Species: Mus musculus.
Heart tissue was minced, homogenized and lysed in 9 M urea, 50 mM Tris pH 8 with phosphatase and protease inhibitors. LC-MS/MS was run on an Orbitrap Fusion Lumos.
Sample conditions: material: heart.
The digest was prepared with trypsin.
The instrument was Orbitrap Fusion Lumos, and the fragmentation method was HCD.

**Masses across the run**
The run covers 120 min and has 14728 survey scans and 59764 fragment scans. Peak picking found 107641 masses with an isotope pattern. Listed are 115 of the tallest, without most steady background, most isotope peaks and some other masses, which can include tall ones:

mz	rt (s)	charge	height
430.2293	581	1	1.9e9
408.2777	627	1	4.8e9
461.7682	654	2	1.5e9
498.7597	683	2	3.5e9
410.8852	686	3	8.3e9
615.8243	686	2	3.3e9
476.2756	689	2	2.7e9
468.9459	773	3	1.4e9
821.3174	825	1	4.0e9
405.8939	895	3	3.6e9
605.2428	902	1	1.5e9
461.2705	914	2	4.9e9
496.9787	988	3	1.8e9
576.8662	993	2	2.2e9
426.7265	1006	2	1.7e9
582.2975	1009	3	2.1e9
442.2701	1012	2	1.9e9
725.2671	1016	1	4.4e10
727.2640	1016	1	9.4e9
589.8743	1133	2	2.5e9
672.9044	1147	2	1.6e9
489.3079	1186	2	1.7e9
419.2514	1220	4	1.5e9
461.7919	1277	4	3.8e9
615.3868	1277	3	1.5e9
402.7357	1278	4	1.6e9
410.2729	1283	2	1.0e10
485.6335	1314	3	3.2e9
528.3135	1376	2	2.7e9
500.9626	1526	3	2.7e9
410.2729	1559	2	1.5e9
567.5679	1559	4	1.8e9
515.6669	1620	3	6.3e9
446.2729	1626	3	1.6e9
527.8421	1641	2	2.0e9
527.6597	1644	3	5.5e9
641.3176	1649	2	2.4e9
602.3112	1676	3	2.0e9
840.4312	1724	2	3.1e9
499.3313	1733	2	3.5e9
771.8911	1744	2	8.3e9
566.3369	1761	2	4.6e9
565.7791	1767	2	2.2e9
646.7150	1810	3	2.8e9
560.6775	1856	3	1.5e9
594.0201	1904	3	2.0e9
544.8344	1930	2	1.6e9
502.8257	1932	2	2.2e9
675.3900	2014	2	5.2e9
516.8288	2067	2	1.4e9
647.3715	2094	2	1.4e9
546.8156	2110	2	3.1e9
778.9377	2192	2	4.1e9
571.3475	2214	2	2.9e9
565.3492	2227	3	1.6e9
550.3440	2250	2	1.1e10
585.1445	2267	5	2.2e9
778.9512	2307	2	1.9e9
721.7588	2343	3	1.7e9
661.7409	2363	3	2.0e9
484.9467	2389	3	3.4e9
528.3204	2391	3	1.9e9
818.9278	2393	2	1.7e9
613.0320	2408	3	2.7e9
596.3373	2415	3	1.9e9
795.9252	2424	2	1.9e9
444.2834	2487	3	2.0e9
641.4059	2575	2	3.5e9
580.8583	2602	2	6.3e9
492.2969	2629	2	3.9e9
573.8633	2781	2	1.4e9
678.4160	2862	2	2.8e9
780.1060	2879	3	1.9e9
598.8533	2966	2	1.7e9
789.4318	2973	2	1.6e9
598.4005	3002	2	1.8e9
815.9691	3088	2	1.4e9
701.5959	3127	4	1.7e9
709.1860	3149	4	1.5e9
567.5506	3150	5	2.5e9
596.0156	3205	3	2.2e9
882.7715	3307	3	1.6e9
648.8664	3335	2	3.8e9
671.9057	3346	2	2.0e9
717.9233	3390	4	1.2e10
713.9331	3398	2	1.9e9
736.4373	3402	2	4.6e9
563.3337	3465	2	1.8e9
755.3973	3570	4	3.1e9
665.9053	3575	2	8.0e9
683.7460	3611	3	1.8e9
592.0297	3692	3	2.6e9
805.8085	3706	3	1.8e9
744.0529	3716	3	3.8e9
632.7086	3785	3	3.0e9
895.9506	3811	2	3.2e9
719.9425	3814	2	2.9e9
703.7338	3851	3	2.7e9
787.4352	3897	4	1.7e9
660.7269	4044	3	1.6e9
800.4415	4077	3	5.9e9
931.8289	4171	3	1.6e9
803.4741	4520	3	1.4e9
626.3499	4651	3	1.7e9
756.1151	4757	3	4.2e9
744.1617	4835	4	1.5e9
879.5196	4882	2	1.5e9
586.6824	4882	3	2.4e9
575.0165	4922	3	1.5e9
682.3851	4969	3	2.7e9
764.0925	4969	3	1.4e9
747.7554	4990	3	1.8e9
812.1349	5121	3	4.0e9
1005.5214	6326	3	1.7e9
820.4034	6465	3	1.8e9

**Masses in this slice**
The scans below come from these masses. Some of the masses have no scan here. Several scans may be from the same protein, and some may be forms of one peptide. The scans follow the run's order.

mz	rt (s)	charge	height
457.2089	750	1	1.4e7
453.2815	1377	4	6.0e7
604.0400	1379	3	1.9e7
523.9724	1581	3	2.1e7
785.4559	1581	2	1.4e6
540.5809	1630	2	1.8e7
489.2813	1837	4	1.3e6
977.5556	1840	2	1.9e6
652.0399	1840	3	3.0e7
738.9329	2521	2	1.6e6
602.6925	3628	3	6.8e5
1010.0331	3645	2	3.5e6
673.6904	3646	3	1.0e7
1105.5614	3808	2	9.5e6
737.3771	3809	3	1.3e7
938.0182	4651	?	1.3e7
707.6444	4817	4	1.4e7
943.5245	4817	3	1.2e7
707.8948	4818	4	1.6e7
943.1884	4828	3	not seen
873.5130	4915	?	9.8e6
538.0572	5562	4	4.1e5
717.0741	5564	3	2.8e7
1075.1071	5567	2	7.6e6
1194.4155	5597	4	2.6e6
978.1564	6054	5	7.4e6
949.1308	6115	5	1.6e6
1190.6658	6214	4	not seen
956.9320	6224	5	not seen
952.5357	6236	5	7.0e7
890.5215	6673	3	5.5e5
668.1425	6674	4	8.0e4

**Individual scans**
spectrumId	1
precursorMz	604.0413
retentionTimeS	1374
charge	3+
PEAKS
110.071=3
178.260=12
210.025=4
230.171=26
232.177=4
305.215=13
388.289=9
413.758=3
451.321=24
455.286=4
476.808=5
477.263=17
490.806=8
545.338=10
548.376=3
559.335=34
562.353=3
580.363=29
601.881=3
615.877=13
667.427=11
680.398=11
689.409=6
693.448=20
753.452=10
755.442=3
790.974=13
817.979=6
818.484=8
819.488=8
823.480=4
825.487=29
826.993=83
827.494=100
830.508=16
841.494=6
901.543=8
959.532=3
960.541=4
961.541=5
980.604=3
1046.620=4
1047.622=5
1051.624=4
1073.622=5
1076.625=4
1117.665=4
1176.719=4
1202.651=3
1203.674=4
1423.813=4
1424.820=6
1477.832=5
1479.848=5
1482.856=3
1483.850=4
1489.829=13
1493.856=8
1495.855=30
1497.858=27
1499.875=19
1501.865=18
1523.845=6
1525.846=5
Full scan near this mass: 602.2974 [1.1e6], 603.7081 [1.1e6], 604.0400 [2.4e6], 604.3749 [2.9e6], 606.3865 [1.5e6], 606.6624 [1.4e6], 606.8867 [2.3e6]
Sequence: [TMTpro]-GDK[TMTpro]AHIEK[TMTpro] (very high, 99%)
Protein: 60 kDa heat shock protein, mitochondrial (Hspd1, P63038)
Peak assignments: Imm-H at 110.071, tag ion at 305.215, y1+ at 451.321, b3++ at 455.286, b2+ at 477.263, b4++ at 490.806, b5++ at 559.335, y2-H2O+ at 562.353, y2+ at 580.363, b6++ at 615.877, y6++ at 667.427, b7++ at 680.398, y3+ at 693.448, y4+ at 830.508, y5+ at 901.543, b4+ at 980.604, b5+ at 1117.665

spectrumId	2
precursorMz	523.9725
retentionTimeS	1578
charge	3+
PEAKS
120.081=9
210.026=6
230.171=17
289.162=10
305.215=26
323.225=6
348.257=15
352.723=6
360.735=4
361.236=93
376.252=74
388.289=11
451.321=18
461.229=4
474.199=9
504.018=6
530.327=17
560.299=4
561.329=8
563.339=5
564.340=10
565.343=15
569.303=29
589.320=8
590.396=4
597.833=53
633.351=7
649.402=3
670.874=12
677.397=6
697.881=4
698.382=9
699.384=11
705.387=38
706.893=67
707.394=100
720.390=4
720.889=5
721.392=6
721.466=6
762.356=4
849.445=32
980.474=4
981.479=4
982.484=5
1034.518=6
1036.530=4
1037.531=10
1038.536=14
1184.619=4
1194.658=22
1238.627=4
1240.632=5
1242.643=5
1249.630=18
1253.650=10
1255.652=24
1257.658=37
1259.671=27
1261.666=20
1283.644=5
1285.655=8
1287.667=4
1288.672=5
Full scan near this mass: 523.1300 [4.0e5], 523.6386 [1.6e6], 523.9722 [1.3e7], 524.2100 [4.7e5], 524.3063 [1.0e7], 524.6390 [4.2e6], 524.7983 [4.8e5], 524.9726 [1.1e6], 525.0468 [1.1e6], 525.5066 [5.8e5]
Sequence: [TMTpro]-APGFGDNRK[TMTpro] (very high, 99%)
Protein: 60 kDa heat shock protein, mitochondrial (Hspd1, P63038)
Peak assignments: Imm-F at 120.081, tag ion at 305.215, a1+ at 348.257, y3-NH3++ at 352.723, y3++ at 361.236, b1+ at 376.252, y1+ at 451.321, PGFGD internal at 474.199, b3+ at 530.327, b8++ at 560.299, y8-NH3++ at 589.320, y2-NH3+ at 590.396, y8++ at 597.833, a4+ at 649.402, b4+ at 677.397, y3+ at 721.466, b6+ at 849.445, y8+ at 1194.658

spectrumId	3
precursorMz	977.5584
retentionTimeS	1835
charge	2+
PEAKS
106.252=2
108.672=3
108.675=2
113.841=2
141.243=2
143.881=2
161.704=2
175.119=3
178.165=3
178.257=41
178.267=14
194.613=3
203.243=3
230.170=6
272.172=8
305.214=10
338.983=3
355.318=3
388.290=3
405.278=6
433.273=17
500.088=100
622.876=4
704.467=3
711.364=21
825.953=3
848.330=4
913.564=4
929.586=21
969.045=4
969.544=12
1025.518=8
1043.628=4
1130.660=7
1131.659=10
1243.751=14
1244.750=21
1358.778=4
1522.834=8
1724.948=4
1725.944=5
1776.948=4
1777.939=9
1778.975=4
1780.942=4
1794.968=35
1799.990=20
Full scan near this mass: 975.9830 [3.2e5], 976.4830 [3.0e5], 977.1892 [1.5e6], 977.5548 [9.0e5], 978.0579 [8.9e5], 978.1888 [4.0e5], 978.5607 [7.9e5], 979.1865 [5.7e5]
Sequence: [TMTpro]-QYDISNPQK[TMTpro]PR (very high, 99%)
Protein: Methanethiol oxidase (Selenbp1, P17563) (or a close relative)
Peak assignments: y1+ at 175.119, y2+ at 272.172, tag ion at 305.214, a1+ at 405.278, b1+ at 433.273, y3+ at 704.467, b3+ at 711.364, y5+ at 929.586, parent-NH3++ at 969.045, b6+ at 1025.518, y6+ at 1043.628, y7+ at 1130.660, y7+ 13C at 1131.659, y8+ at 1243.751, y8+ 13C at 1244.750, y9+ at 1358.778

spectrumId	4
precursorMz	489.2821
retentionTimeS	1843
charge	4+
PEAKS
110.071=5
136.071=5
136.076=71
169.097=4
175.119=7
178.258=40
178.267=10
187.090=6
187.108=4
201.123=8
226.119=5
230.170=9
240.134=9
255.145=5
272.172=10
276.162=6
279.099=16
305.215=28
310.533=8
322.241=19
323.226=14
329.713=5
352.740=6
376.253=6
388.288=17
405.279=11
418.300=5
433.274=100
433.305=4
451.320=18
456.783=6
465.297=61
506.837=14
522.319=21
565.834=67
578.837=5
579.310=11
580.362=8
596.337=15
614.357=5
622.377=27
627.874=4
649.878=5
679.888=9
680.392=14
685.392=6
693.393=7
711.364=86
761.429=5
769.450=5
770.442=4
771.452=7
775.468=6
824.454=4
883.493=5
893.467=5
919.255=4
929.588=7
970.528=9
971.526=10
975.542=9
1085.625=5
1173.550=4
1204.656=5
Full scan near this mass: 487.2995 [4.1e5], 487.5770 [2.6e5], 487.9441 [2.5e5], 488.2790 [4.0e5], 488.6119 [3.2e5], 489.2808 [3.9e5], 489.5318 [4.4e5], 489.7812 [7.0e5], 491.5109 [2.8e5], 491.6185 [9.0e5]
The same neutral mass as scan 3, in a different charge state and at about the same time. The peaks in common include scan 3's b1+, b3+, y1+, y2+ and y5+.
Sequence: [TMTpro]-QYDISNPQK[TMTpro]PR (very high, 99%)
Protein: Methanethiol oxidase (Selenbp1, P17563) (or a close relative)
Peak assignments: Imm-Y at 136.076, y1+ at 175.119, IS internal at 201.123, PQ internal at 226.119, y2-NH3+ at 255.145, y2+ at 272.172, YD internal at 279.099, tag ion at 305.215, y5+++ at 310.533, y3++ at 352.740, a1+ at 405.279, b1+ at 433.274, y5-NH3++ at 456.783, y5++ at 465.297, y6++ at 522.319, y7++ at 565.834, b2-NH3+ at 579.310, b2+ at 596.337, y8++ at 622.377, y9++ at 679.888, y9++ 13C at 680.392, b3+ at 711.364, y10++ at 761.429, b4+ at 824.454, b5-H2O+ at 893.467, y5+ at 929.588

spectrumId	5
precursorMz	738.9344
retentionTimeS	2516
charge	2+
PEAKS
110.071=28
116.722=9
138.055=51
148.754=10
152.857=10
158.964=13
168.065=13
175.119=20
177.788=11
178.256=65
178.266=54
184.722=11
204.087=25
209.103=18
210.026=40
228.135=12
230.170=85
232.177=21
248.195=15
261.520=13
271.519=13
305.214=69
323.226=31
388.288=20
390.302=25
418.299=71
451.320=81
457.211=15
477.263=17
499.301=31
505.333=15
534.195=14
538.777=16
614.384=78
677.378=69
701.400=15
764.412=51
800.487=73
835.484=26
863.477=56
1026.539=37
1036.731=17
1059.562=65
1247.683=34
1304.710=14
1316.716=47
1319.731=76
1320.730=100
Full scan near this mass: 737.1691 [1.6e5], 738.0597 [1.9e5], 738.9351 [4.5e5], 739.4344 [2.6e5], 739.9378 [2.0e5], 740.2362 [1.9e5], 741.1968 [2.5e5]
Sequence: [TMTpro]-ISGDSVYK[TMTpro] (very high, 99%)
Protein: Peptide chain release factor 1, mitochondrial (Mtrf1, Q8K126)
Peak assignments: tag ion at 305.214, a1+ at 390.302, b1+ at 418.299, y1+ at 451.320, b2+ at 505.333, y2+ at 614.384, b4+ at 677.378, b5+ at 764.412, y4+ at 800.487, a6+ at 835.484, b6+ at 863.477, b7+ at 1026.539, y7+ at 1059.562

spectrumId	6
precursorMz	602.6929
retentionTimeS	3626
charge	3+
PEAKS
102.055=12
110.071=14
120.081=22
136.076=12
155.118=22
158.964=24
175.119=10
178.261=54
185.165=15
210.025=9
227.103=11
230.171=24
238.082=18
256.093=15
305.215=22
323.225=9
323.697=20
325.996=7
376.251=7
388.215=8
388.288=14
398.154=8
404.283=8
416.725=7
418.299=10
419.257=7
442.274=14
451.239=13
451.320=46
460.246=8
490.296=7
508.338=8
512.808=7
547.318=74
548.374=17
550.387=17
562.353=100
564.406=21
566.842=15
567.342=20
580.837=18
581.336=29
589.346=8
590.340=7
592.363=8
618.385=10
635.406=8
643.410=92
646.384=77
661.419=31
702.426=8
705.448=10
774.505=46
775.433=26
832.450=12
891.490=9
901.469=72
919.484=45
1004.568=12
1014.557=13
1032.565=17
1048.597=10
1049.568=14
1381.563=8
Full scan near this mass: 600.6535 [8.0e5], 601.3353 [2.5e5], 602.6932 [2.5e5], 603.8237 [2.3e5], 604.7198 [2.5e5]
Sequence: [TMTpro]-NAGVEGSLIVE[Dehydrated]K[TMTpro] (high, 90%)
Protein: 60 kDa heat shock protein, mitochondrial (Hspd1, P63038)
Peak assignments: Imm-E at 102.055, tag ion at 305.215, b1+ at 419.257, y1+ at 451.320, b2+ at 490.296, b3+ at 547.318, y2+ at 562.353, a4+ at 618.385, y3-H2O+ at 643.410, b4+ at 646.384, y3+ at 661.419, y4+ at 774.505, b5+ at 775.433, b6+ at 832.450, a7+ at 891.490, b7-H2O+ at 901.469, b7+ at 919.484, a8+ at 1004.568, b8-H2O+ at 1014.557, b8+ at 1032.565

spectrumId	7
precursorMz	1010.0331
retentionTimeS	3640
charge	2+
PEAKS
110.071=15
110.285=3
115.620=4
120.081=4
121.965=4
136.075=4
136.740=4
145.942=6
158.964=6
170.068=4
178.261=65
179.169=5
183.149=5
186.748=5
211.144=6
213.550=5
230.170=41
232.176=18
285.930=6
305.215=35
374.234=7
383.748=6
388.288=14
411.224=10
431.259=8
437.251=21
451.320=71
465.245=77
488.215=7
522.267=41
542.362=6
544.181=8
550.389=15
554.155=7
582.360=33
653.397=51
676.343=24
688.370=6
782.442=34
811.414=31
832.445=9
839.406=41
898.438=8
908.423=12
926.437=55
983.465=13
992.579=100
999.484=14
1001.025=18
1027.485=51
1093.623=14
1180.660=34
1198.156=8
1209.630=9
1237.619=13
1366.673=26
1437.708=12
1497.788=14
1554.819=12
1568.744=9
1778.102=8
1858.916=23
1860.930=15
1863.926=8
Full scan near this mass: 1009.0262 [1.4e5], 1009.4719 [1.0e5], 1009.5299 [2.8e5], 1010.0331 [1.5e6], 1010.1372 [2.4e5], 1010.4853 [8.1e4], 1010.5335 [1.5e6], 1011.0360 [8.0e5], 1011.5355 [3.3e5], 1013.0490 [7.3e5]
Sequence: [TMTpro]-C[Carbamidomethyl]GPGYSTPLEAMK[TMTpro] (very high, 99%)
Protein: Methanethiol oxidase (Selenbp1, P17563)
Peak assignments: Imm-Y at 136.075, PL-CO internal at 183.149, PL internal at 211.144, tag ion at 305.215, PLEA internal at 411.224, a1+ at 437.251, y1+ at 451.320, b1+ at 465.245, b2+ at 522.267, y2+ at 582.360, y3+ at 653.397, b4+ at 676.343, y4+ at 782.442, a5+ at 811.414, b5+ at 839.406, a6+ at 898.438, b6-H2O+ at 908.423, b6+ at 926.437, y6+ at 992.579, a7+ at 999.484, parent-H2O++ at 1001.025, b7+ at 1027.485, y7+ at 1093.623, y8+ at 1180.660, a9+ at 1209.630, b9+ at 1237.619, b10+ at 1366.673, b11+ at 1437.708, y11+ at 1497.788, y12+ at 1554.819, b12+ at 1568.744

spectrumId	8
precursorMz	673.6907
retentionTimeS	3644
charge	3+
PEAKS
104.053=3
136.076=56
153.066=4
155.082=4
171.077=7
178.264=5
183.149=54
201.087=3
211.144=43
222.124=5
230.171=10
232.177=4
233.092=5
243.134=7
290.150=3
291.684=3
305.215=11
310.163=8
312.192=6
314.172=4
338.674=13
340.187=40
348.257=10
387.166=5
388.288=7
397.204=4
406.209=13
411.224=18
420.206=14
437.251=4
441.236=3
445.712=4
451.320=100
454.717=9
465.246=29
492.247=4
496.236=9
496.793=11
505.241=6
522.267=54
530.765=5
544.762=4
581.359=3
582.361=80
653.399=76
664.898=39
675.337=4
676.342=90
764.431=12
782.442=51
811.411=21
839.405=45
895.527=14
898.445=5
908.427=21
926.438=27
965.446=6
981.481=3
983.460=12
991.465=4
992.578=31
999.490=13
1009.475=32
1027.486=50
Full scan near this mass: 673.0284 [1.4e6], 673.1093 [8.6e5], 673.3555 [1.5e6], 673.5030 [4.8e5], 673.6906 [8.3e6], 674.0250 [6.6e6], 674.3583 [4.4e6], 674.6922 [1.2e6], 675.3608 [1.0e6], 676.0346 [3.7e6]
Same neutral mass as scan 7, at another charge and at about the same time. The peaks in common include scan 7's b5+, b6+, b7+, y1+, y2+, y3+, y4+ and y6+.
Sequence: [TMTpro]-C[Carbamidomethyl]GPGYSTPLEAMK[TMTpro] (very high, 99%)
Protein: Methanethiol oxidase (Selenbp1, P17563)
Peak assignments: Imm-M at 104.053, Imm-Y at 136.076, GP internal at 155.082, PL-CO internal at 183.149, EA internal at 201.087, PL internal at 211.144, LE internal at 243.134, y2++ at 291.684, tag ion at 305.215, TPL internal at 312.192, LEA internal at 314.172, PLE internal at 340.187, PLEA internal at 411.224, a1+ at 437.251, TPLE internal at 441.236, y1+ at 451.320, b1+ at 465.246, y6++ at 496.793, b2+ at 522.267, y2+ at 582.361, y3+ at 653.399, b4+ at 676.342, y4-H2O+ at 764.431, y4+ at 782.442, a5+ at 811.411, b5+ at 839.405, y5+ at 895.527, a6+ at 898.445, b6-H2O+ at 908.427, b6+ at 926.438, y6+ at 992.578, a7+ at 999.490, b7-H2O+ at 1009.475, b7+ at 1027.486

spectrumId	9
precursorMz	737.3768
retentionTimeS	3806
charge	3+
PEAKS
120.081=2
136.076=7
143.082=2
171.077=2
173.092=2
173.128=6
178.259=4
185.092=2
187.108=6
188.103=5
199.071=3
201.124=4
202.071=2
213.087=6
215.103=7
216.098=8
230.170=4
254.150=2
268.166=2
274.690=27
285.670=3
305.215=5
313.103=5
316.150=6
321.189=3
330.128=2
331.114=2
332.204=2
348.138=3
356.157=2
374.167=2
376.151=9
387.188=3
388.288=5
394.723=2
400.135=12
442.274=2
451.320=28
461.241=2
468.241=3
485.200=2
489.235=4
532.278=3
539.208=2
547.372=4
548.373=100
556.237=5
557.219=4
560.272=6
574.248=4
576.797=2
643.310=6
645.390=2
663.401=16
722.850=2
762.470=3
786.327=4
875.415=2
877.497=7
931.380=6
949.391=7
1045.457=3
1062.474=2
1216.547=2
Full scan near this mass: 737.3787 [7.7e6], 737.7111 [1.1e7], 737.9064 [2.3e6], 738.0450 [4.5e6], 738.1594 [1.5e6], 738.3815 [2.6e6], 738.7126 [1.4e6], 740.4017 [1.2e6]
Sequence: NTGTEAPDYLATVDVDPK[TMTpro] (very high, 99%)
Protein: Methanethiol oxidase (Selenbp1, P17563) (or a close relative)
Peak assignments: Imm-Y at 136.076, AT internal at 173.092, TV-CO internal at 173.128, PD-CO internal at 185.092, VD-CO internal at 187.108, a2+ at 188.103, b2-NH3+ at 199.071, TV internal at 201.124, PD internal at 213.087, VD internal at 215.103, b2+ at 216.098, y2++ at 274.690, tag ion at 305.215, TVD internal at 316.150, DVD internal at 330.128, y3++ at 332.204, b4-H2O+ at 356.157, b4+ at 374.167, PDY internal at 376.151, ATVD internal at 387.188, y1+ at 451.320, b5-H2O+ at 485.200, PDYL internal at 489.235, y2+ at 548.373, b6-H2O+ at 556.237, b6-NH3+ at 557.219, PDYLA internal at 560.272, b6+ at 574.248, y3-H2O+ at 645.390, y3+ at 663.401, y4+ at 762.470, b8+ at 786.327, y5+ at 877.497, b9-H2O+ at 931.380, b9+ at 949.391, b10-NH3+ at 1045.457, b10+ at 1062.474, b12-H2O+ at 1216.547

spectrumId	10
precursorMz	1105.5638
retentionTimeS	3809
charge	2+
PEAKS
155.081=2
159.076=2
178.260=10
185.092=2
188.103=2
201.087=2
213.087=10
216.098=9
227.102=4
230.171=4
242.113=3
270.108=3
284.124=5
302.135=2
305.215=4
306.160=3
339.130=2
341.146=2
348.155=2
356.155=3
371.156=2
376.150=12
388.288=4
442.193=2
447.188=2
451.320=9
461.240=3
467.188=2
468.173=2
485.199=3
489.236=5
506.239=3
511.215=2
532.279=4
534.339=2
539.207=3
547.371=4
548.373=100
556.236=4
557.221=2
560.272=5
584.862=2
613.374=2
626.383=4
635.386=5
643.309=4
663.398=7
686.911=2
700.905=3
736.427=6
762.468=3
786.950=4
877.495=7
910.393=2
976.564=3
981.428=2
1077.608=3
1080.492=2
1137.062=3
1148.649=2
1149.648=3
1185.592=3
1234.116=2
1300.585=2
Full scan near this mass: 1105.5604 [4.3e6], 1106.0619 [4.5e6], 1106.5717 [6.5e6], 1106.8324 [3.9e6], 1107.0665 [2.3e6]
Same neutral mass as scan 9, in a different charge state and at about the same time. Recurring here: scan 9's b2+, y1+, y2+, y3+, y4+ and y5+.
Sequence: NTGTEAPDYLATVDVDPK[TMTpro] (very high, 99%)
Protein: Methanethiol oxidase (Selenbp1, P17563) (or a close relative)
Peak assignments: TG internal at 159.076, PD-CO internal at 185.092, a2+ at 188.103, EA internal at 201.087, PD internal at 213.087, b2+ at 216.098, APD internal at 284.124, TEA internal at 302.135, tag ion at 305.215, b4-H2O+ at 356.155, PDY internal at 376.150, APDY internal at 447.188, y1+ at 451.320, b5-H2O+ at 485.199, PDYL internal at 489.236, y2+ at 548.373, b6-H2O+ at 556.236, b6-NH3+ at 557.221, PDYLA internal at 560.272, y3+ at 663.398, y4+ at 762.468, y5+ at 877.495, y6+ at 976.564, y7+ at 1077.608, y8+ at 1148.649, y8+ 13C at 1149.648

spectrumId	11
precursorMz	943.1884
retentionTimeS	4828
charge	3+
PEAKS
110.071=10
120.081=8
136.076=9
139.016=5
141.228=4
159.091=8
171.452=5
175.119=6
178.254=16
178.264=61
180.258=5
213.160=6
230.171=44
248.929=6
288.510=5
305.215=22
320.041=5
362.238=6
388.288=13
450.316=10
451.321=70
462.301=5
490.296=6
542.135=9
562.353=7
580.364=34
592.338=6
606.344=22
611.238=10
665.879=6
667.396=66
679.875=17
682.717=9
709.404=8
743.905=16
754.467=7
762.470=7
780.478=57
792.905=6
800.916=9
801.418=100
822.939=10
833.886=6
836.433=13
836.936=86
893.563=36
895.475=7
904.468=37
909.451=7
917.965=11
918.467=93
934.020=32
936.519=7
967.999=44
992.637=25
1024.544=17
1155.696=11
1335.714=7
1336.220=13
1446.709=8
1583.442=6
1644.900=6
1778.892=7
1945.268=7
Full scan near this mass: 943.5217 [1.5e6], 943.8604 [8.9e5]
Sequence: [TMTpro]-GQK[TMTpro]C[Carbamidomethyl]EFQDAYVLLSEK[TMTpro] (very high, 99%)
Protein: 60 kDa heat shock protein, mitochondrial (Hspd1, P63038)
Peak assignments: Imm-F at 120.081, Imm-Y at 136.076, VL internal at 213.160, tag ion at 305.215, b1+ at 362.238, y1+ at 451.321, a2+ at 462.301, b2+ at 490.296, y2-H2O+ at 562.353, y2+ at 580.364, b5++ at 606.344, y3+ at 667.396, b6++ at 679.875, b7++ at 743.905, y4-H2O+ at 762.470, y4+ at 780.478, b8-NH3++ at 792.905, b8++ at 801.418, b9++ at 836.936, y5+ at 893.563, b10++ at 918.467, b11++ at 967.999, y6+ at 992.637, b12++ at 1024.544, y7+ at 1155.696

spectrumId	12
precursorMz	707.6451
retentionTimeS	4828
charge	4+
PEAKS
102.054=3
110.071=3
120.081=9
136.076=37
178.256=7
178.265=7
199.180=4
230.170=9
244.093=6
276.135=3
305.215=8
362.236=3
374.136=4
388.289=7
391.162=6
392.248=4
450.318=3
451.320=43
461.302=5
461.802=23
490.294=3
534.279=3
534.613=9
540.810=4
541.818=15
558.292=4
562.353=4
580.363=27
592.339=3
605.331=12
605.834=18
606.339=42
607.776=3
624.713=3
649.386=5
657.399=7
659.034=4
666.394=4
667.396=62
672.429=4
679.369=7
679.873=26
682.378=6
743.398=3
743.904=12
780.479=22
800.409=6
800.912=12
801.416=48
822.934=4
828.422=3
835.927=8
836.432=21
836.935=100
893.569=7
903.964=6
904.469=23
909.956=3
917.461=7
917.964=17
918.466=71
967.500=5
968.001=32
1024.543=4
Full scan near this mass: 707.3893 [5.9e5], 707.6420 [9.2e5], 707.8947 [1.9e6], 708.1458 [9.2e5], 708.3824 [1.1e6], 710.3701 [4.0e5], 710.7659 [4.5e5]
The same neutral mass as scan 11, at another charge and at about the same time. Shared peaks include scan 11's b10++, b11++, b12++, y1+, y2+, y3+, y4+ and y5+.
Sequence: [TMTpro]-GQK[TMTpro]C[Carbamidomethyl]EFQDAYVLLSEK[TMTpro] (very high, 99%)
Protein: 60 kDa heat shock protein, mitochondrial (Hspd1, P63038)
Peak assignments: Imm-E at 102.054, Imm-F at 120.081, Imm-Y at 136.076, QD internal at 244.093, FQ internal at 276.135, tag ion at 305.215, b1+ at 362.236, FQD internal at 391.162, y1+ at 451.320, b3++ at 461.802, b2+ at 490.294, b4++ at 541.818, y2-H2O+ at 562.353, y2+ at 580.363, b5++ at 606.339, y3-H2O+ at 649.386, y3+ at 667.396, b6++ at 679.873, b7++ at 743.904, y4+ at 780.479, b8++ at 801.416, b9-NH3++ at 828.422, b9++ at 836.935, y5+ at 893.569, b10-NH3++ at 909.956, b10++ at 918.466, b11++ at 968.001, b12++ at 1024.543

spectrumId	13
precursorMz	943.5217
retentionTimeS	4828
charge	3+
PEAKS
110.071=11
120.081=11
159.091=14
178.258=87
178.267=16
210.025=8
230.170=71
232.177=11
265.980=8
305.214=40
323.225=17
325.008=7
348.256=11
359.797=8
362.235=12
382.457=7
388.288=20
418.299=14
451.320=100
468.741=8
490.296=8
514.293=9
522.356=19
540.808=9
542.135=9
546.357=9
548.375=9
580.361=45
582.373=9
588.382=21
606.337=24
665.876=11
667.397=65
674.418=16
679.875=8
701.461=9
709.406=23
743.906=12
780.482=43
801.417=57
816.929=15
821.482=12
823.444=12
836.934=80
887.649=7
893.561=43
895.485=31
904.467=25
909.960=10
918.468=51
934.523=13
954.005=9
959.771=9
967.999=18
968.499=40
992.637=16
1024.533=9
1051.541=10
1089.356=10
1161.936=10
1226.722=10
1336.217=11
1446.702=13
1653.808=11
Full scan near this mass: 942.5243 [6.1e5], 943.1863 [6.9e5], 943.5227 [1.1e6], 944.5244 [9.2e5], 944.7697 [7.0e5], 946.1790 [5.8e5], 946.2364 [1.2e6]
Sequence: [TMTpro]-GQK[TMTpro]C[Carbamidomethyl]EFQDAYVLLSEK[TMTpro] at M+1 (very high, 99%)
Protein: 60 kDa heat shock protein, mitochondrial (Hspd1, P63038)
Peak assignments: Imm-F at 120.081, tag ion at 305.214, b1+ at 362.235, y1+ at 451.320, b2+ at 490.296, y2+ at 580.361, b5++ at 606.337, y3+ at 667.397, b6++ at 679.875, b7++ at 743.906, y4+ at 780.482, b8++ at 801.417, b9++ at 836.934, y5+ at 893.561, b10-NH3++ at 909.960, b10++ at 918.468, b11++ at 967.999, b11++ 13C at 968.499, y6+ at 992.637, b12++ at 1024.533, y8+ at 1226.722

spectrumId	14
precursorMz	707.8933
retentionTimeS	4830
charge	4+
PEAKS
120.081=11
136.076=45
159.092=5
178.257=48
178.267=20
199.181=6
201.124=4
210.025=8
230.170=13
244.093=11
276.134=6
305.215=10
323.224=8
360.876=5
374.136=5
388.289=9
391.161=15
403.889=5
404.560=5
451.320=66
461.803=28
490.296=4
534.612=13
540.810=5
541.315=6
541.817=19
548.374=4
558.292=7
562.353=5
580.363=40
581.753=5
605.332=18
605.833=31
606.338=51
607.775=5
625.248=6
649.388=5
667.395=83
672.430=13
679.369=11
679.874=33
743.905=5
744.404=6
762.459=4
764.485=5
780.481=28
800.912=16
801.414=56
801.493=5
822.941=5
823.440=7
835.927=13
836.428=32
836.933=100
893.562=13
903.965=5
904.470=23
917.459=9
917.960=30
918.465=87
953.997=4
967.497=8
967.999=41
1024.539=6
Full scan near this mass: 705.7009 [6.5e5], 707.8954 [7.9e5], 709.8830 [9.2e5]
Sequence: [TMTpro]-GQK[TMTpro]C[Carbamidomethyl]EFQDAYVLLSEK[TMTpro] at M+1 (very high, 99%)
Protein: 60 kDa heat shock protein, mitochondrial (Hspd1, P63038)
Peak assignments: Imm-F at 120.081, Imm-Y at 136.076, LS internal at 201.124, QD internal at 244.093, FQ internal at 276.134, tag ion at 305.215, FQD internal at 391.161, y1+ at 451.320, b3++ at 461.803, b2+ at 490.296, b4++ at 541.817, y2-H2O+ at 562.353, y2+ at 580.363, b5++ at 606.338, y3-H2O+ at 649.388, y3+ at 667.395, b6++ at 679.874, b7++ at 743.905, b7++ 13C at 744.404, y4+ at 780.481, b8++ at 801.414, b9++ at 836.933, y5+ at 893.562, b10++ at 918.465, b11++ at 967.999, b12++ at 1024.539

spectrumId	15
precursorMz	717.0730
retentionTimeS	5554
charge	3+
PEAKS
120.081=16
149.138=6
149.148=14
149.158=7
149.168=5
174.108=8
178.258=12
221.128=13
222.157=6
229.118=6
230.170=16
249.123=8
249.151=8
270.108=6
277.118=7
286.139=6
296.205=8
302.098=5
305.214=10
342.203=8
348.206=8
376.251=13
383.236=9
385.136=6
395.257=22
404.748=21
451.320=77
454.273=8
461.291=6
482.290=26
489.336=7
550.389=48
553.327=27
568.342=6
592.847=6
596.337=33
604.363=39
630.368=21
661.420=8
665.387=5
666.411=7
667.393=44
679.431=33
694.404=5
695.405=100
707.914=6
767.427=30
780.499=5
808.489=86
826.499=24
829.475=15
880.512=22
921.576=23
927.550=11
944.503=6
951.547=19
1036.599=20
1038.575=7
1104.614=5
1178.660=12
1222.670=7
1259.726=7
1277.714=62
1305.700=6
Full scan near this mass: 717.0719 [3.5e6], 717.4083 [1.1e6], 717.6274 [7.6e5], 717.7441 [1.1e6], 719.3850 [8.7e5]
Sequence: [TMTpro]-GSFVLLDGETFEVK[TMTpro] (very high, 99%)
Protein: Methanethiol oxidase (Selenbp1, P17563) (or a close relative)
Peak assignments: Imm-F at 120.081, TF-CO internal at 221.128, LD internal at 229.118, TF internal at 249.123, FE internal at 277.118, LDG internal at 286.139, DGE internal at 302.098, tag ion at 305.214, LLD internal at 342.203, y4-H2O++ at 404.748, y1+ at 451.320, y2+ at 550.389, a3+ at 568.342, b3+ at 596.337, y3-H2O+ at 661.420, y3+ at 679.431, b4+ at 695.405, a5+ at 780.499, b5+ at 808.489, y4+ at 826.499, b6+ at 921.576, y5+ at 927.550, b7+ at 1036.599, y6-H2O+ at 1038.575, b9+ at 1222.670, b10-H2O+ at 1305.700

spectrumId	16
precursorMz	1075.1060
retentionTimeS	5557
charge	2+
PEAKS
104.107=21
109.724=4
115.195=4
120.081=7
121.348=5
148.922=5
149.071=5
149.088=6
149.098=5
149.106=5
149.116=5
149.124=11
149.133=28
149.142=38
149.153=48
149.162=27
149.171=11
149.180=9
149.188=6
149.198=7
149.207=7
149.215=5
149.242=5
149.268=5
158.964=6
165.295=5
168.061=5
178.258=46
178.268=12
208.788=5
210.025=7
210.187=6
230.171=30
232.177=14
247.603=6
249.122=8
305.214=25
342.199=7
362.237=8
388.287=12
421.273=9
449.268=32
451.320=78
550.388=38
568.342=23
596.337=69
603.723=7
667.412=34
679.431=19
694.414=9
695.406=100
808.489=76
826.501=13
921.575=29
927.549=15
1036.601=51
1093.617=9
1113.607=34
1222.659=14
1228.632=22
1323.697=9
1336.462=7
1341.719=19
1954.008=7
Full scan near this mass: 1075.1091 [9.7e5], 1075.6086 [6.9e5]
Same neutral mass as scan 15, in a different charge state and at about the same time. Shared peaks include that scan's b6+, b7+, b9+, y1+, y2+, y3+, y4+ and y5+.
Sequence: [TMTpro]-GSFVLLDGETFEVK[TMTpro] (very high, 99%)
Protein: Methanethiol oxidase (Selenbp1, P17563) (or a close relative)
Peak assignments: Imm-F at 120.081, TF internal at 249.122, tag ion at 305.214, b1+ at 362.237, a2+ at 421.273, b2+ at 449.268, y1+ at 451.320, y2+ at 550.388, a3+ at 568.342, b3+ at 596.337, a4+ at 667.412, y3+ at 679.431, b4+ at 695.406, b5+ at 808.489, y4+ at 826.501, b6+ at 921.575, y5+ at 927.549, b7+ at 1036.601, b8+ at 1093.617, y7+ at 1113.607, b9+ at 1222.659, y8+ at 1228.632, y9+ at 1341.719

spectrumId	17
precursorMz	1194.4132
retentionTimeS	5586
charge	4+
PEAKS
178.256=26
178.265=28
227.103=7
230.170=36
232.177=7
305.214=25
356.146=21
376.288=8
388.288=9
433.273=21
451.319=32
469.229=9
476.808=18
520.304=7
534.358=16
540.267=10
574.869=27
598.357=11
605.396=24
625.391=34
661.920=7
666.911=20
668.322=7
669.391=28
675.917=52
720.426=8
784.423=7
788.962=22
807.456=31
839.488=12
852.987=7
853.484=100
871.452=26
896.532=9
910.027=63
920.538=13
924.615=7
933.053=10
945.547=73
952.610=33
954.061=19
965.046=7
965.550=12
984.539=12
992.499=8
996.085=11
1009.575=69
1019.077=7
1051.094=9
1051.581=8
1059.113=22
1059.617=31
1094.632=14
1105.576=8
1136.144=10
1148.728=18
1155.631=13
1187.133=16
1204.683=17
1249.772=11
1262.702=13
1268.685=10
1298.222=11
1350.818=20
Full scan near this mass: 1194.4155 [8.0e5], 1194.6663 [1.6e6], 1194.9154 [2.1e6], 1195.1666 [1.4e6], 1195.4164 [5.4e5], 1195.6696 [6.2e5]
Sequence: [TMTpro]-QSK[TMTpro]PVTTPEEIAQVATISANGDK[TMTpro]DIGNIISDAM[Oxidation]K[TMTpro] (very high, 99%)
Protein: 60 kDa heat shock protein, mitochondrial (Hspd1, P63038)
Peak assignments: PE internal at 227.103, tag ion at 305.214, PEE internal at 356.146, b1+ at 433.273, y1+ at 451.319, PEEI internal at 469.229, b3++ at 476.808, b2+ at 520.304, y2-CH4SO+ at 534.358, PEEIA internal at 540.267, b5++ at 574.869, y2+ at 598.357, y3-CH4SO+ at 605.396, b6++ at 625.391, b7-H2O++ at 666.911, PEEIAQ internal at 668.322, y3+ at 669.391, b7++ at 675.917, y4-CH4SO+ at 720.426, y4+ at 784.423, b9++ at 788.962, y5-CH4SO+ at 807.456, b10++ at 853.484, y5+ at 871.452, b11++ at 910.027, y6-CH4SO+ at 920.538, a3+ at 924.615, y12-CH4SO++ at 933.053, b12++ at 945.547, b3+ at 952.610, y12++ at 965.046, y12++ 13C at 965.550, y6+ at 984.539, b13++ at 1009.575, b14++ at 1059.113, b14++ 13C at 1059.617, b15++ at 1094.632, b16-H2O++ at 1136.144, b5+ at 1148.728, y17++ at 1187.133, y9-CH4SO+ at 1204.683, b6+ at 1249.772, y9+ at 1268.685, b7+ at 1350.818

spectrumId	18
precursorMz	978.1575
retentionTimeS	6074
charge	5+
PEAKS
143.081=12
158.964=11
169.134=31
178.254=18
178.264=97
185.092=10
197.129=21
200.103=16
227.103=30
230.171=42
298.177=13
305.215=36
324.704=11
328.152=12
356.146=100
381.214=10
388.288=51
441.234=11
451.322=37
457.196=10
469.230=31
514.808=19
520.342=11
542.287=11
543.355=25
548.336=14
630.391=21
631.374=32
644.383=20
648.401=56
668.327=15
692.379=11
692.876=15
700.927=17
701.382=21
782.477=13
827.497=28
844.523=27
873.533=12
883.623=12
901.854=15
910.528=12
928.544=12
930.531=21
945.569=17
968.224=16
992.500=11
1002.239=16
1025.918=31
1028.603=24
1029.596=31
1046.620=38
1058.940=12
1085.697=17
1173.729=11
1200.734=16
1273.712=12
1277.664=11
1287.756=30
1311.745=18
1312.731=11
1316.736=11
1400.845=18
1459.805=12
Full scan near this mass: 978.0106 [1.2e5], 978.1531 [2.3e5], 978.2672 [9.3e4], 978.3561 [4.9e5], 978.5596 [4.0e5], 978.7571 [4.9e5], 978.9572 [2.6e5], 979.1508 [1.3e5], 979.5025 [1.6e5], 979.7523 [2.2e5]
Sequence: QSK[TMTpro]PVTTPEEIAQVATISANGDK[TMTpro]DIGNIISDAMK[TMTpro]K[TMTpro] (high, 90%)
Protein: 60 kDa heat shock protein, mitochondrial (Hspd1, P63038)
Peak assignments: PV-CO internal at 169.134, PV internal at 197.129, AQ internal at 200.103, PE internal at 227.103, PVT internal at 298.177, tag ion at 305.215, b3++ at 324.704, TPE internal at 328.152, PEE internal at 356.146, y1+ at 451.322, TPEE internal at 457.196, PEEI internal at 469.230, b7-H2O++ at 514.808, SK[TMTpro] internal at 520.342, y4++ at 543.355, DK[TMTpro] internal at 548.336, b3-H2O+ at 630.391, b3-NH3+ at 631.374, y6++ at 644.383, b3+ at 648.401, PEEIAQ internal at 668.327, b10-H2O++ at 692.379, b10-NH3++ at 692.876, y7++ at 700.927, b10++ at 701.382, y13+++ at 782.477, b5-NH3+ at 827.497, b5+ at 844.523, y2+ at 883.623, b6-NH3+ at 928.544, y18+++ at 930.531, b6+ at 945.569, y19+++ at 968.224, b7-H2O+ at 1028.603, b7-NH3+ at 1029.596, b7+ at 1046.620, y4+ at 1085.697, y5+ at 1200.734, y6+ at 1287.756, y7+ at 1400.845

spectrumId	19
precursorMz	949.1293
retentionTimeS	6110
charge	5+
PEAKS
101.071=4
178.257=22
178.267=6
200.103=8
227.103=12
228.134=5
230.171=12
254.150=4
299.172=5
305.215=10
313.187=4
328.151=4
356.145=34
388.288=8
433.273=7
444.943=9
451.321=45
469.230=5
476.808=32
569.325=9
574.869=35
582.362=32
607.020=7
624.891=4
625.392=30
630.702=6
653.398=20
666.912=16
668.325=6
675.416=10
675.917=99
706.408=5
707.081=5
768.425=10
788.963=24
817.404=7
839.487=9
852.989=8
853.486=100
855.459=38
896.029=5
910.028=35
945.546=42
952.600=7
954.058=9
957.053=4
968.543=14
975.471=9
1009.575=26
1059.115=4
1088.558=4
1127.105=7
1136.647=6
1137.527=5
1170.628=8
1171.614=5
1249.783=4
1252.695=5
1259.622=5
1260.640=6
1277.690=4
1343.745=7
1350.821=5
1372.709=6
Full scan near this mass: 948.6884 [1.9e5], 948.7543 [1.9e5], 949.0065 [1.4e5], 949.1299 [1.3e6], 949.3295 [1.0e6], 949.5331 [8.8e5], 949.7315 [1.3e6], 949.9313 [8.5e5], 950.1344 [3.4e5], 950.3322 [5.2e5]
Relative to scan 17, this peptide measures about 33.01 Da lighter. The peaks in common include that scan's b7++, b9++, b10++, b11++, b12++, b13++, b14++ and y1+. Shifted by that mass, divided by the ion's charge: that scan's y17++ to 1170.628.
Sequence: [TMTpro]-QSK[TMTpro]PVTTPEEIAQVATISAN[Ammonia-loss]GDK[TMTpro]DIGNIISDAMK[TMTpro] (moderate, 65%)
Protein: 60 kDa heat shock protein, mitochondrial (Hspd1, P63038), if the peptide is right
Peak assignments: Imm-Q at 101.071, AQ internal at 200.103, PE internal at 227.103, QV internal at 228.134, AQV internal at 299.172, tag ion at 305.215, IAQ internal at 313.187, TPE internal at 328.151, PEE internal at 356.145, b1+ at 433.273, y1+ at 451.321, PEEI internal at 469.230, b3++ at 476.808, b5++ at 574.869, y2+ at 582.362, b6++ at 625.392, y3+ at 653.398, b7-H2O++ at 666.912, PEEIAQ internal at 668.325, b7++ at 675.917, y4+ at 768.425, b9++ at 788.963, b10++ at 853.486, y5+ at 855.459, b11++ at 910.028, b12++ at 945.546, b3+ at 952.600, y12++ at 957.053, y6+ at 968.543, b13++ at 1009.575, b14++ at 1059.115, y16++ at 1127.105, b16-NH3++ at 1136.647, y17++ at 1170.628, b6+ at 1249.783, y9+ at 1252.695, y19++ at 1277.690, b7+ at 1350.821

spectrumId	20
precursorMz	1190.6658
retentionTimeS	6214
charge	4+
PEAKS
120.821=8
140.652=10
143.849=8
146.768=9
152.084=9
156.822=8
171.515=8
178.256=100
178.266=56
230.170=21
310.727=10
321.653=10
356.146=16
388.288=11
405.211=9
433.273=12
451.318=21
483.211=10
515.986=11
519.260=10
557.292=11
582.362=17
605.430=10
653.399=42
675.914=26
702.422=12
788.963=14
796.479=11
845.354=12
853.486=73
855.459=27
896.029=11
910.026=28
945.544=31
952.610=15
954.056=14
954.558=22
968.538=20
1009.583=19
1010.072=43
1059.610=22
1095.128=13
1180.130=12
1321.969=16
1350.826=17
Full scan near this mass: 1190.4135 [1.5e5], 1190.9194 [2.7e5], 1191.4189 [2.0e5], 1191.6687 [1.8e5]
Sequence: [TMTpro]-QSK[TMTpro]PVTTPEEIAQVATISANGDK[TMTpro]DIGNIISDAMK[TMTpro] at M+1 (low, 45%); alternatively [TMTpro]-QSK[TMTpro]PVTTPEEIAQVATISAN[Deamidated]GDK[TMTpro]DIGNIISDAMK[TMTpro] (very low, 25%); alternatively [TMTpro]-QSK[TMTpro]PVTTPEEIAQ[Deamidated]VATISANGDK[TMTpro]DIGNIISDAMK[TMTpro] (very low, 15%)
Protein: 60 kDa heat shock protein, mitochondrial (Hspd1, P63038)
Peak assignments for the leading candidate: PEE internal at 356.146, b1+ at 433.273, y1+ at 451.318, y2+ at 582.362, y3+ at 653.399, b7++ at 675.914, b9++ at 788.963, b10++ at 853.486, y5+ at 855.459, b11++ at 910.026, b12++ at 945.544, b3+ at 952.610, y6+ at 968.538, b13++ at 1009.583, b7+ at 1350.826

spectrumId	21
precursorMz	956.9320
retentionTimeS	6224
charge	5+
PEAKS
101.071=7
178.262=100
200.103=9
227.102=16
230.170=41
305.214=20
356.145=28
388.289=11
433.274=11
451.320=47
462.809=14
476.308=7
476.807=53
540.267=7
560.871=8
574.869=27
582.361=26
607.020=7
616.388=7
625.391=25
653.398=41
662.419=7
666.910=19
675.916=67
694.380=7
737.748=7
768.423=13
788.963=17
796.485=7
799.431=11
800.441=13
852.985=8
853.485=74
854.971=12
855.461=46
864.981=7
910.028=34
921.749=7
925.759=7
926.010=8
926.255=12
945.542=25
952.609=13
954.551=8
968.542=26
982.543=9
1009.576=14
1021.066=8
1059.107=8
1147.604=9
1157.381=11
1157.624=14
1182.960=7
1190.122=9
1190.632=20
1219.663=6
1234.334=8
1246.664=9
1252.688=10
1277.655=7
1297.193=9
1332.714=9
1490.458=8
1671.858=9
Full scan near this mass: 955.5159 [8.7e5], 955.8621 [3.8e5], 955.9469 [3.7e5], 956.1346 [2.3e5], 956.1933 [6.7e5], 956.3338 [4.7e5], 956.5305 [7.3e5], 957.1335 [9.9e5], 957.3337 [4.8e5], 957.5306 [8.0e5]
Compared with scan 17, this peptide measures about 6.00 Da heavier. The peaks in common include scan 17's b7++, b9++, b10++, b11++, b12++, b13++, b14++ and y1+. Shifted by that mass, divided by the ion's charge: scan 17's y17++ to 1190.122.
Sequence: [TMTpro]-QSK[TMTpro]PVTTPEEIAQVATISANGDK[TMTpro]DIGNIISDAMK[TMTpro] plus a sodium ion in place of a proton (+21.982 Da), site not determined (high, 90%)
Protein: 60 kDa heat shock protein, mitochondrial (Hspd1, P63038)
Peak assignments: Imm-Q at 101.071, AQ internal at 200.103, PE internal at 227.102, tag ion at 305.214, PEE internal at 356.145, b1+ at 433.274, y1+ at 451.320, b3++ at 476.807, PEEIA internal at 540.267, b5++ at 574.869, y2+ at 582.361, b6-H2O++ at 616.388, b6++ at 625.391, y3+ at 653.398, b7-H2O++ at 666.910, b7++ at 675.916, y4+ at 768.423, b9++ at 788.963, b10++ at 853.485, y5+ at 855.461, b11++ at 910.028, b12++ at 945.542, b3+ at 952.609, y6+ at 968.542, b13++ at 1009.576, b14++ at 1059.107, y17++ at 1190.122, y17++ 13C at 1190.632, y18++ at 1246.664, y9+ at 1252.688, y19++ at 1297.193, y20++ at 1332.714

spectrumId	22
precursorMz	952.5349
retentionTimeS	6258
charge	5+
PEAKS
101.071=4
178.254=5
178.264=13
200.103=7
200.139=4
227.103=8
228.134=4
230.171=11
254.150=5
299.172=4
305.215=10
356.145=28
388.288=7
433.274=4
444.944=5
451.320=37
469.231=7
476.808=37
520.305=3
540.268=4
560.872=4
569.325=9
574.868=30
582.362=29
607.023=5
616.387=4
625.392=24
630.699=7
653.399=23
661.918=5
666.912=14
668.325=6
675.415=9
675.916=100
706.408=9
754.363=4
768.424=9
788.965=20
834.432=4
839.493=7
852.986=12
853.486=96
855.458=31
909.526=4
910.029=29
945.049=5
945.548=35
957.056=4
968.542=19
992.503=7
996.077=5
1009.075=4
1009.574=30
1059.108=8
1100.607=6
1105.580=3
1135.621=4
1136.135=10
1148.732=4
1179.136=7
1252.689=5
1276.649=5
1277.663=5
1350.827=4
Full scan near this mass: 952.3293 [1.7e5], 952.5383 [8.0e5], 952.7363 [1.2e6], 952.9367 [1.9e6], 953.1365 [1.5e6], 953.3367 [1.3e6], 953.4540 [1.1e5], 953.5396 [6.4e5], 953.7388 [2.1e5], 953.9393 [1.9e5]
Compared with scan 17, this peptide measures about 15.99 Da lighter. Shared peaks include scan 17's b7++, b9++, b10++, b11++, b12++, b13++, b14++ and y1+. Moved by the same mass: that scan's y2+ to 582.362, y3+ to 653.399, y4+ to 768.424, y5+ to 855.458, y6+ to 968.542.
Sequence: [TMTpro]-QSK[TMTpro]PVTTPEEIAQVATISANGDK[TMTpro]DIGNIISDAMK[TMTpro] (very high, 99%)
Protein: 60 kDa heat shock protein, mitochondrial (Hspd1, P63038)
Peak assignments: Imm-Q at 101.071, AQ internal at 200.103, QV-CO internal at 200.139, PE internal at 227.103, QV internal at 228.134, AQV internal at 299.172, tag ion at 305.215, PEE internal at 356.145, b1+ at 433.274, y1+ at 451.320, PEEI internal at 469.231, b3++ at 476.808, b2+ at 520.305, PEEIA internal at 540.268, b5++ at 574.868, y2+ at 582.362, b6-H2O++ at 616.387, b6++ at 625.392, y3+ at 653.399, b7-H2O++ at 666.912, PEEIAQ internal at 668.325, b7++ at 675.916, y4+ at 768.424, b9++ at 788.965, b10++ at 853.486, y5+ at 855.458, b11++ at 910.029, b12++ at 945.548, y12++ at 957.056, y6+ at 968.542, b13++ at 1009.574, b14++ at 1059.108, y16++ at 1135.621, b5+ at 1148.732, y17++ at 1179.136, y9+ at 1252.689, b7+ at 1350.827

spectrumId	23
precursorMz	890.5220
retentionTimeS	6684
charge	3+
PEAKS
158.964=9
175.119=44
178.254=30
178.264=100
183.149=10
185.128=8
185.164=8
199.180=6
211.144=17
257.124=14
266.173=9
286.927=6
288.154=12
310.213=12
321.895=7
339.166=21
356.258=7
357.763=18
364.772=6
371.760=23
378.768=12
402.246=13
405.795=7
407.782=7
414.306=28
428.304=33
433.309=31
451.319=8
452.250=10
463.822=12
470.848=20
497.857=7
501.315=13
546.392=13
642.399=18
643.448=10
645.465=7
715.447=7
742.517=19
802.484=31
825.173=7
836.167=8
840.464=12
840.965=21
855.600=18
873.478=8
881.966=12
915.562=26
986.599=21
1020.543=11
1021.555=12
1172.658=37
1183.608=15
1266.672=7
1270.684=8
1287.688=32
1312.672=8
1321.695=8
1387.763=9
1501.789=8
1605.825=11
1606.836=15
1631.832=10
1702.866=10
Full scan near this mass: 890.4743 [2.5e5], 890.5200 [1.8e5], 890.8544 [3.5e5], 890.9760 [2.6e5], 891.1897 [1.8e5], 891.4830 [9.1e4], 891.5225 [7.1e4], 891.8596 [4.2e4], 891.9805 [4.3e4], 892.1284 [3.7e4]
Sequence: [TMTpro]-KPLVIIAEDVDGEALSTLVLNR (high, 85%); alternatively K[TMTpro]PLVIIAEDVDGEALSTLVLNR (very low, 10%)
Localization is not certain.
Protein: 60 kDa heat shock protein, mitochondrial (Hspd1, P63038)
Peak assignments for the leading candidate: y1+ at 175.119, PLV internal at 310.213, b4++ at 371.760, y3+ at 402.246, b5++ at 428.304, b1+ at 433.309, y4+ at 501.315, b9++ at 642.399, b3+ at 643.448, y6+ at 715.447, b4+ at 742.517, y7+ at 802.484, b5+ at 855.600, y8+ at 915.562, y9+ at 986.599, y11+ at 1172.658, y12+ at 1287.688, y14+ at 1501.789

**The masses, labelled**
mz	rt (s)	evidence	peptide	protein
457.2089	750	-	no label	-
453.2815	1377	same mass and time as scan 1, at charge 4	[TMTpro]-GDK[TMTpro]AHIEK[TMTpro]	Hspd1
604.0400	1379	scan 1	[TMTpro]-GDK[TMTpro]AHIEK[TMTpro]	Hspd1
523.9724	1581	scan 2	[TMTpro]-APGFGDNRK[TMTpro]	Hspd1
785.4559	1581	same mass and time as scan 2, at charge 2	[TMTpro]-APGFGDNRK[TMTpro]	Hspd1
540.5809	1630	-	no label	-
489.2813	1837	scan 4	[TMTpro]-QYDISNPQK[TMTpro]PR	Selenbp1 (or a close relative)
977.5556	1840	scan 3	[TMTpro]-QYDISNPQK[TMTpro]PR	Selenbp1 (or a close relative)
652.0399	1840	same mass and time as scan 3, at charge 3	[TMTpro]-QYDISNPQK[TMTpro]PR	Selenbp1 (or a close relative)
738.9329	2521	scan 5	[TMTpro]-ISGDSVYK[TMTpro]	Mtrf1
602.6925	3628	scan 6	[TMTpro]-NAGVEGSLIVE[Dehydrated]K[TMTpro]	Hspd1
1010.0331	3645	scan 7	[TMTpro]-C[Carbamidomethyl]GPGYSTPLEAMK[TMTpro]	Selenbp1
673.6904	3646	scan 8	[TMTpro]-C[Carbamidomethyl]GPGYSTPLEAMK[TMTpro]	Selenbp1
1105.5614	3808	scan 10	NTGTEAPDYLATVDVDPK[TMTpro]	Selenbp1 (or a close relative)
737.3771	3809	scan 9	NTGTEAPDYLATVDVDPK[TMTpro]	Selenbp1 (or a close relative)
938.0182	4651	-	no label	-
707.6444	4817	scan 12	[TMTpro]-GQK[TMTpro]C[Carbamidomethyl]EFQDAYVLLSEK[TMTpro]	Hspd1
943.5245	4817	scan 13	[TMTpro]-GQK[TMTpro]C[Carbamidomethyl]EFQDAYVLLSEK[TMTpro] at M+1	Hspd1
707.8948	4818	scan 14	[TMTpro]-GQK[TMTpro]C[Carbamidomethyl]EFQDAYVLLSEK[TMTpro] at M+1	Hspd1
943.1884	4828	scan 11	[TMTpro]-GQK[TMTpro]C[Carbamidomethyl]EFQDAYVLLSEK[TMTpro]	Hspd1
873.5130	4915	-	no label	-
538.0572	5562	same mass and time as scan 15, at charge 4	[TMTpro]-GSFVLLDGETFEVK[TMTpro]	Selenbp1 (or a close relative)
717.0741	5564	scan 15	[TMTpro]-GSFVLLDGETFEVK[TMTpro]	Selenbp1 (or a close relative)
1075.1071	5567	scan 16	[TMTpro]-GSFVLLDGETFEVK[TMTpro]	Selenbp1 (or a close relative)
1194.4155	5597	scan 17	[TMTpro]-QSK[TMTpro]PVTTPEEIAQVATISANGDK[TMTpro]DIGNIISDAM[Oxidation]K[TMTpro]	Hspd1
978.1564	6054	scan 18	QSK[TMTpro]PVTTPEEIAQVATISANGDK[TMTpro]DIGNIISDAMK[TMTpro]K[TMTpro]	Hspd1
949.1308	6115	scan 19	[TMTpro]-QSK[TMTpro]PVTTPEEIAQVATISAN[Ammonia-loss]GDK[TMTpro]DIGNIISDAMK[TMTpro] (uncertain)	Hspd1, if the peptide is right
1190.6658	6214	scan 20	[TMTpro]-QSK[TMTpro]PVTTPEEIAQVATISANGDK[TMTpro]DIGNIISDAMK[TMTpro] at M+1 (modification uncertain)	Hspd1
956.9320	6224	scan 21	[TMTpro]-QSK[TMTpro]PVTTPEEIAQVATISANGDK[TMTpro]DIGNIISDAMK[TMTpro] with a sodium ion in place of a proton (+21.982 Da) (unlocalised)	Hspd1
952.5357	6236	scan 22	[TMTpro]-QSK[TMTpro]PVTTPEEIAQVATISANGDK[TMTpro]DIGNIISDAMK[TMTpro]	Hspd1
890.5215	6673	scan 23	[TMTpro]-KPLVIIAEDVDGEALSTLVLNR (site uncertain)	Hspd1
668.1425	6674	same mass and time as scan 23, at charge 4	[TMTpro]-KPLVIIAEDVDGEALSTLVLNR (site uncertain)	Hspd1

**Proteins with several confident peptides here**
- Scans 1, 2, 6, 11, 12, 13, 14, 17, 18, 20, 21, 22 and 23: 7 peptides of 60 kDa heat shock protein, mitochondrial (Hspd1, P63038). These scans cover residues 158-192, 234-249, 269-290, 302-310, 362-369 and 482-493 of its 573 residues. Scan 19 may belong here too.
- Scans 3, 4, 7, 8, 9, 10, 15 and 16: 4 peptides of Methanethiol oxidase (Selenbp1, P17563). These scans cover residues 8-20, 35-52, 161-174 and 334-344 of its 472 residues. 3 of the peptides could also come from a close relative.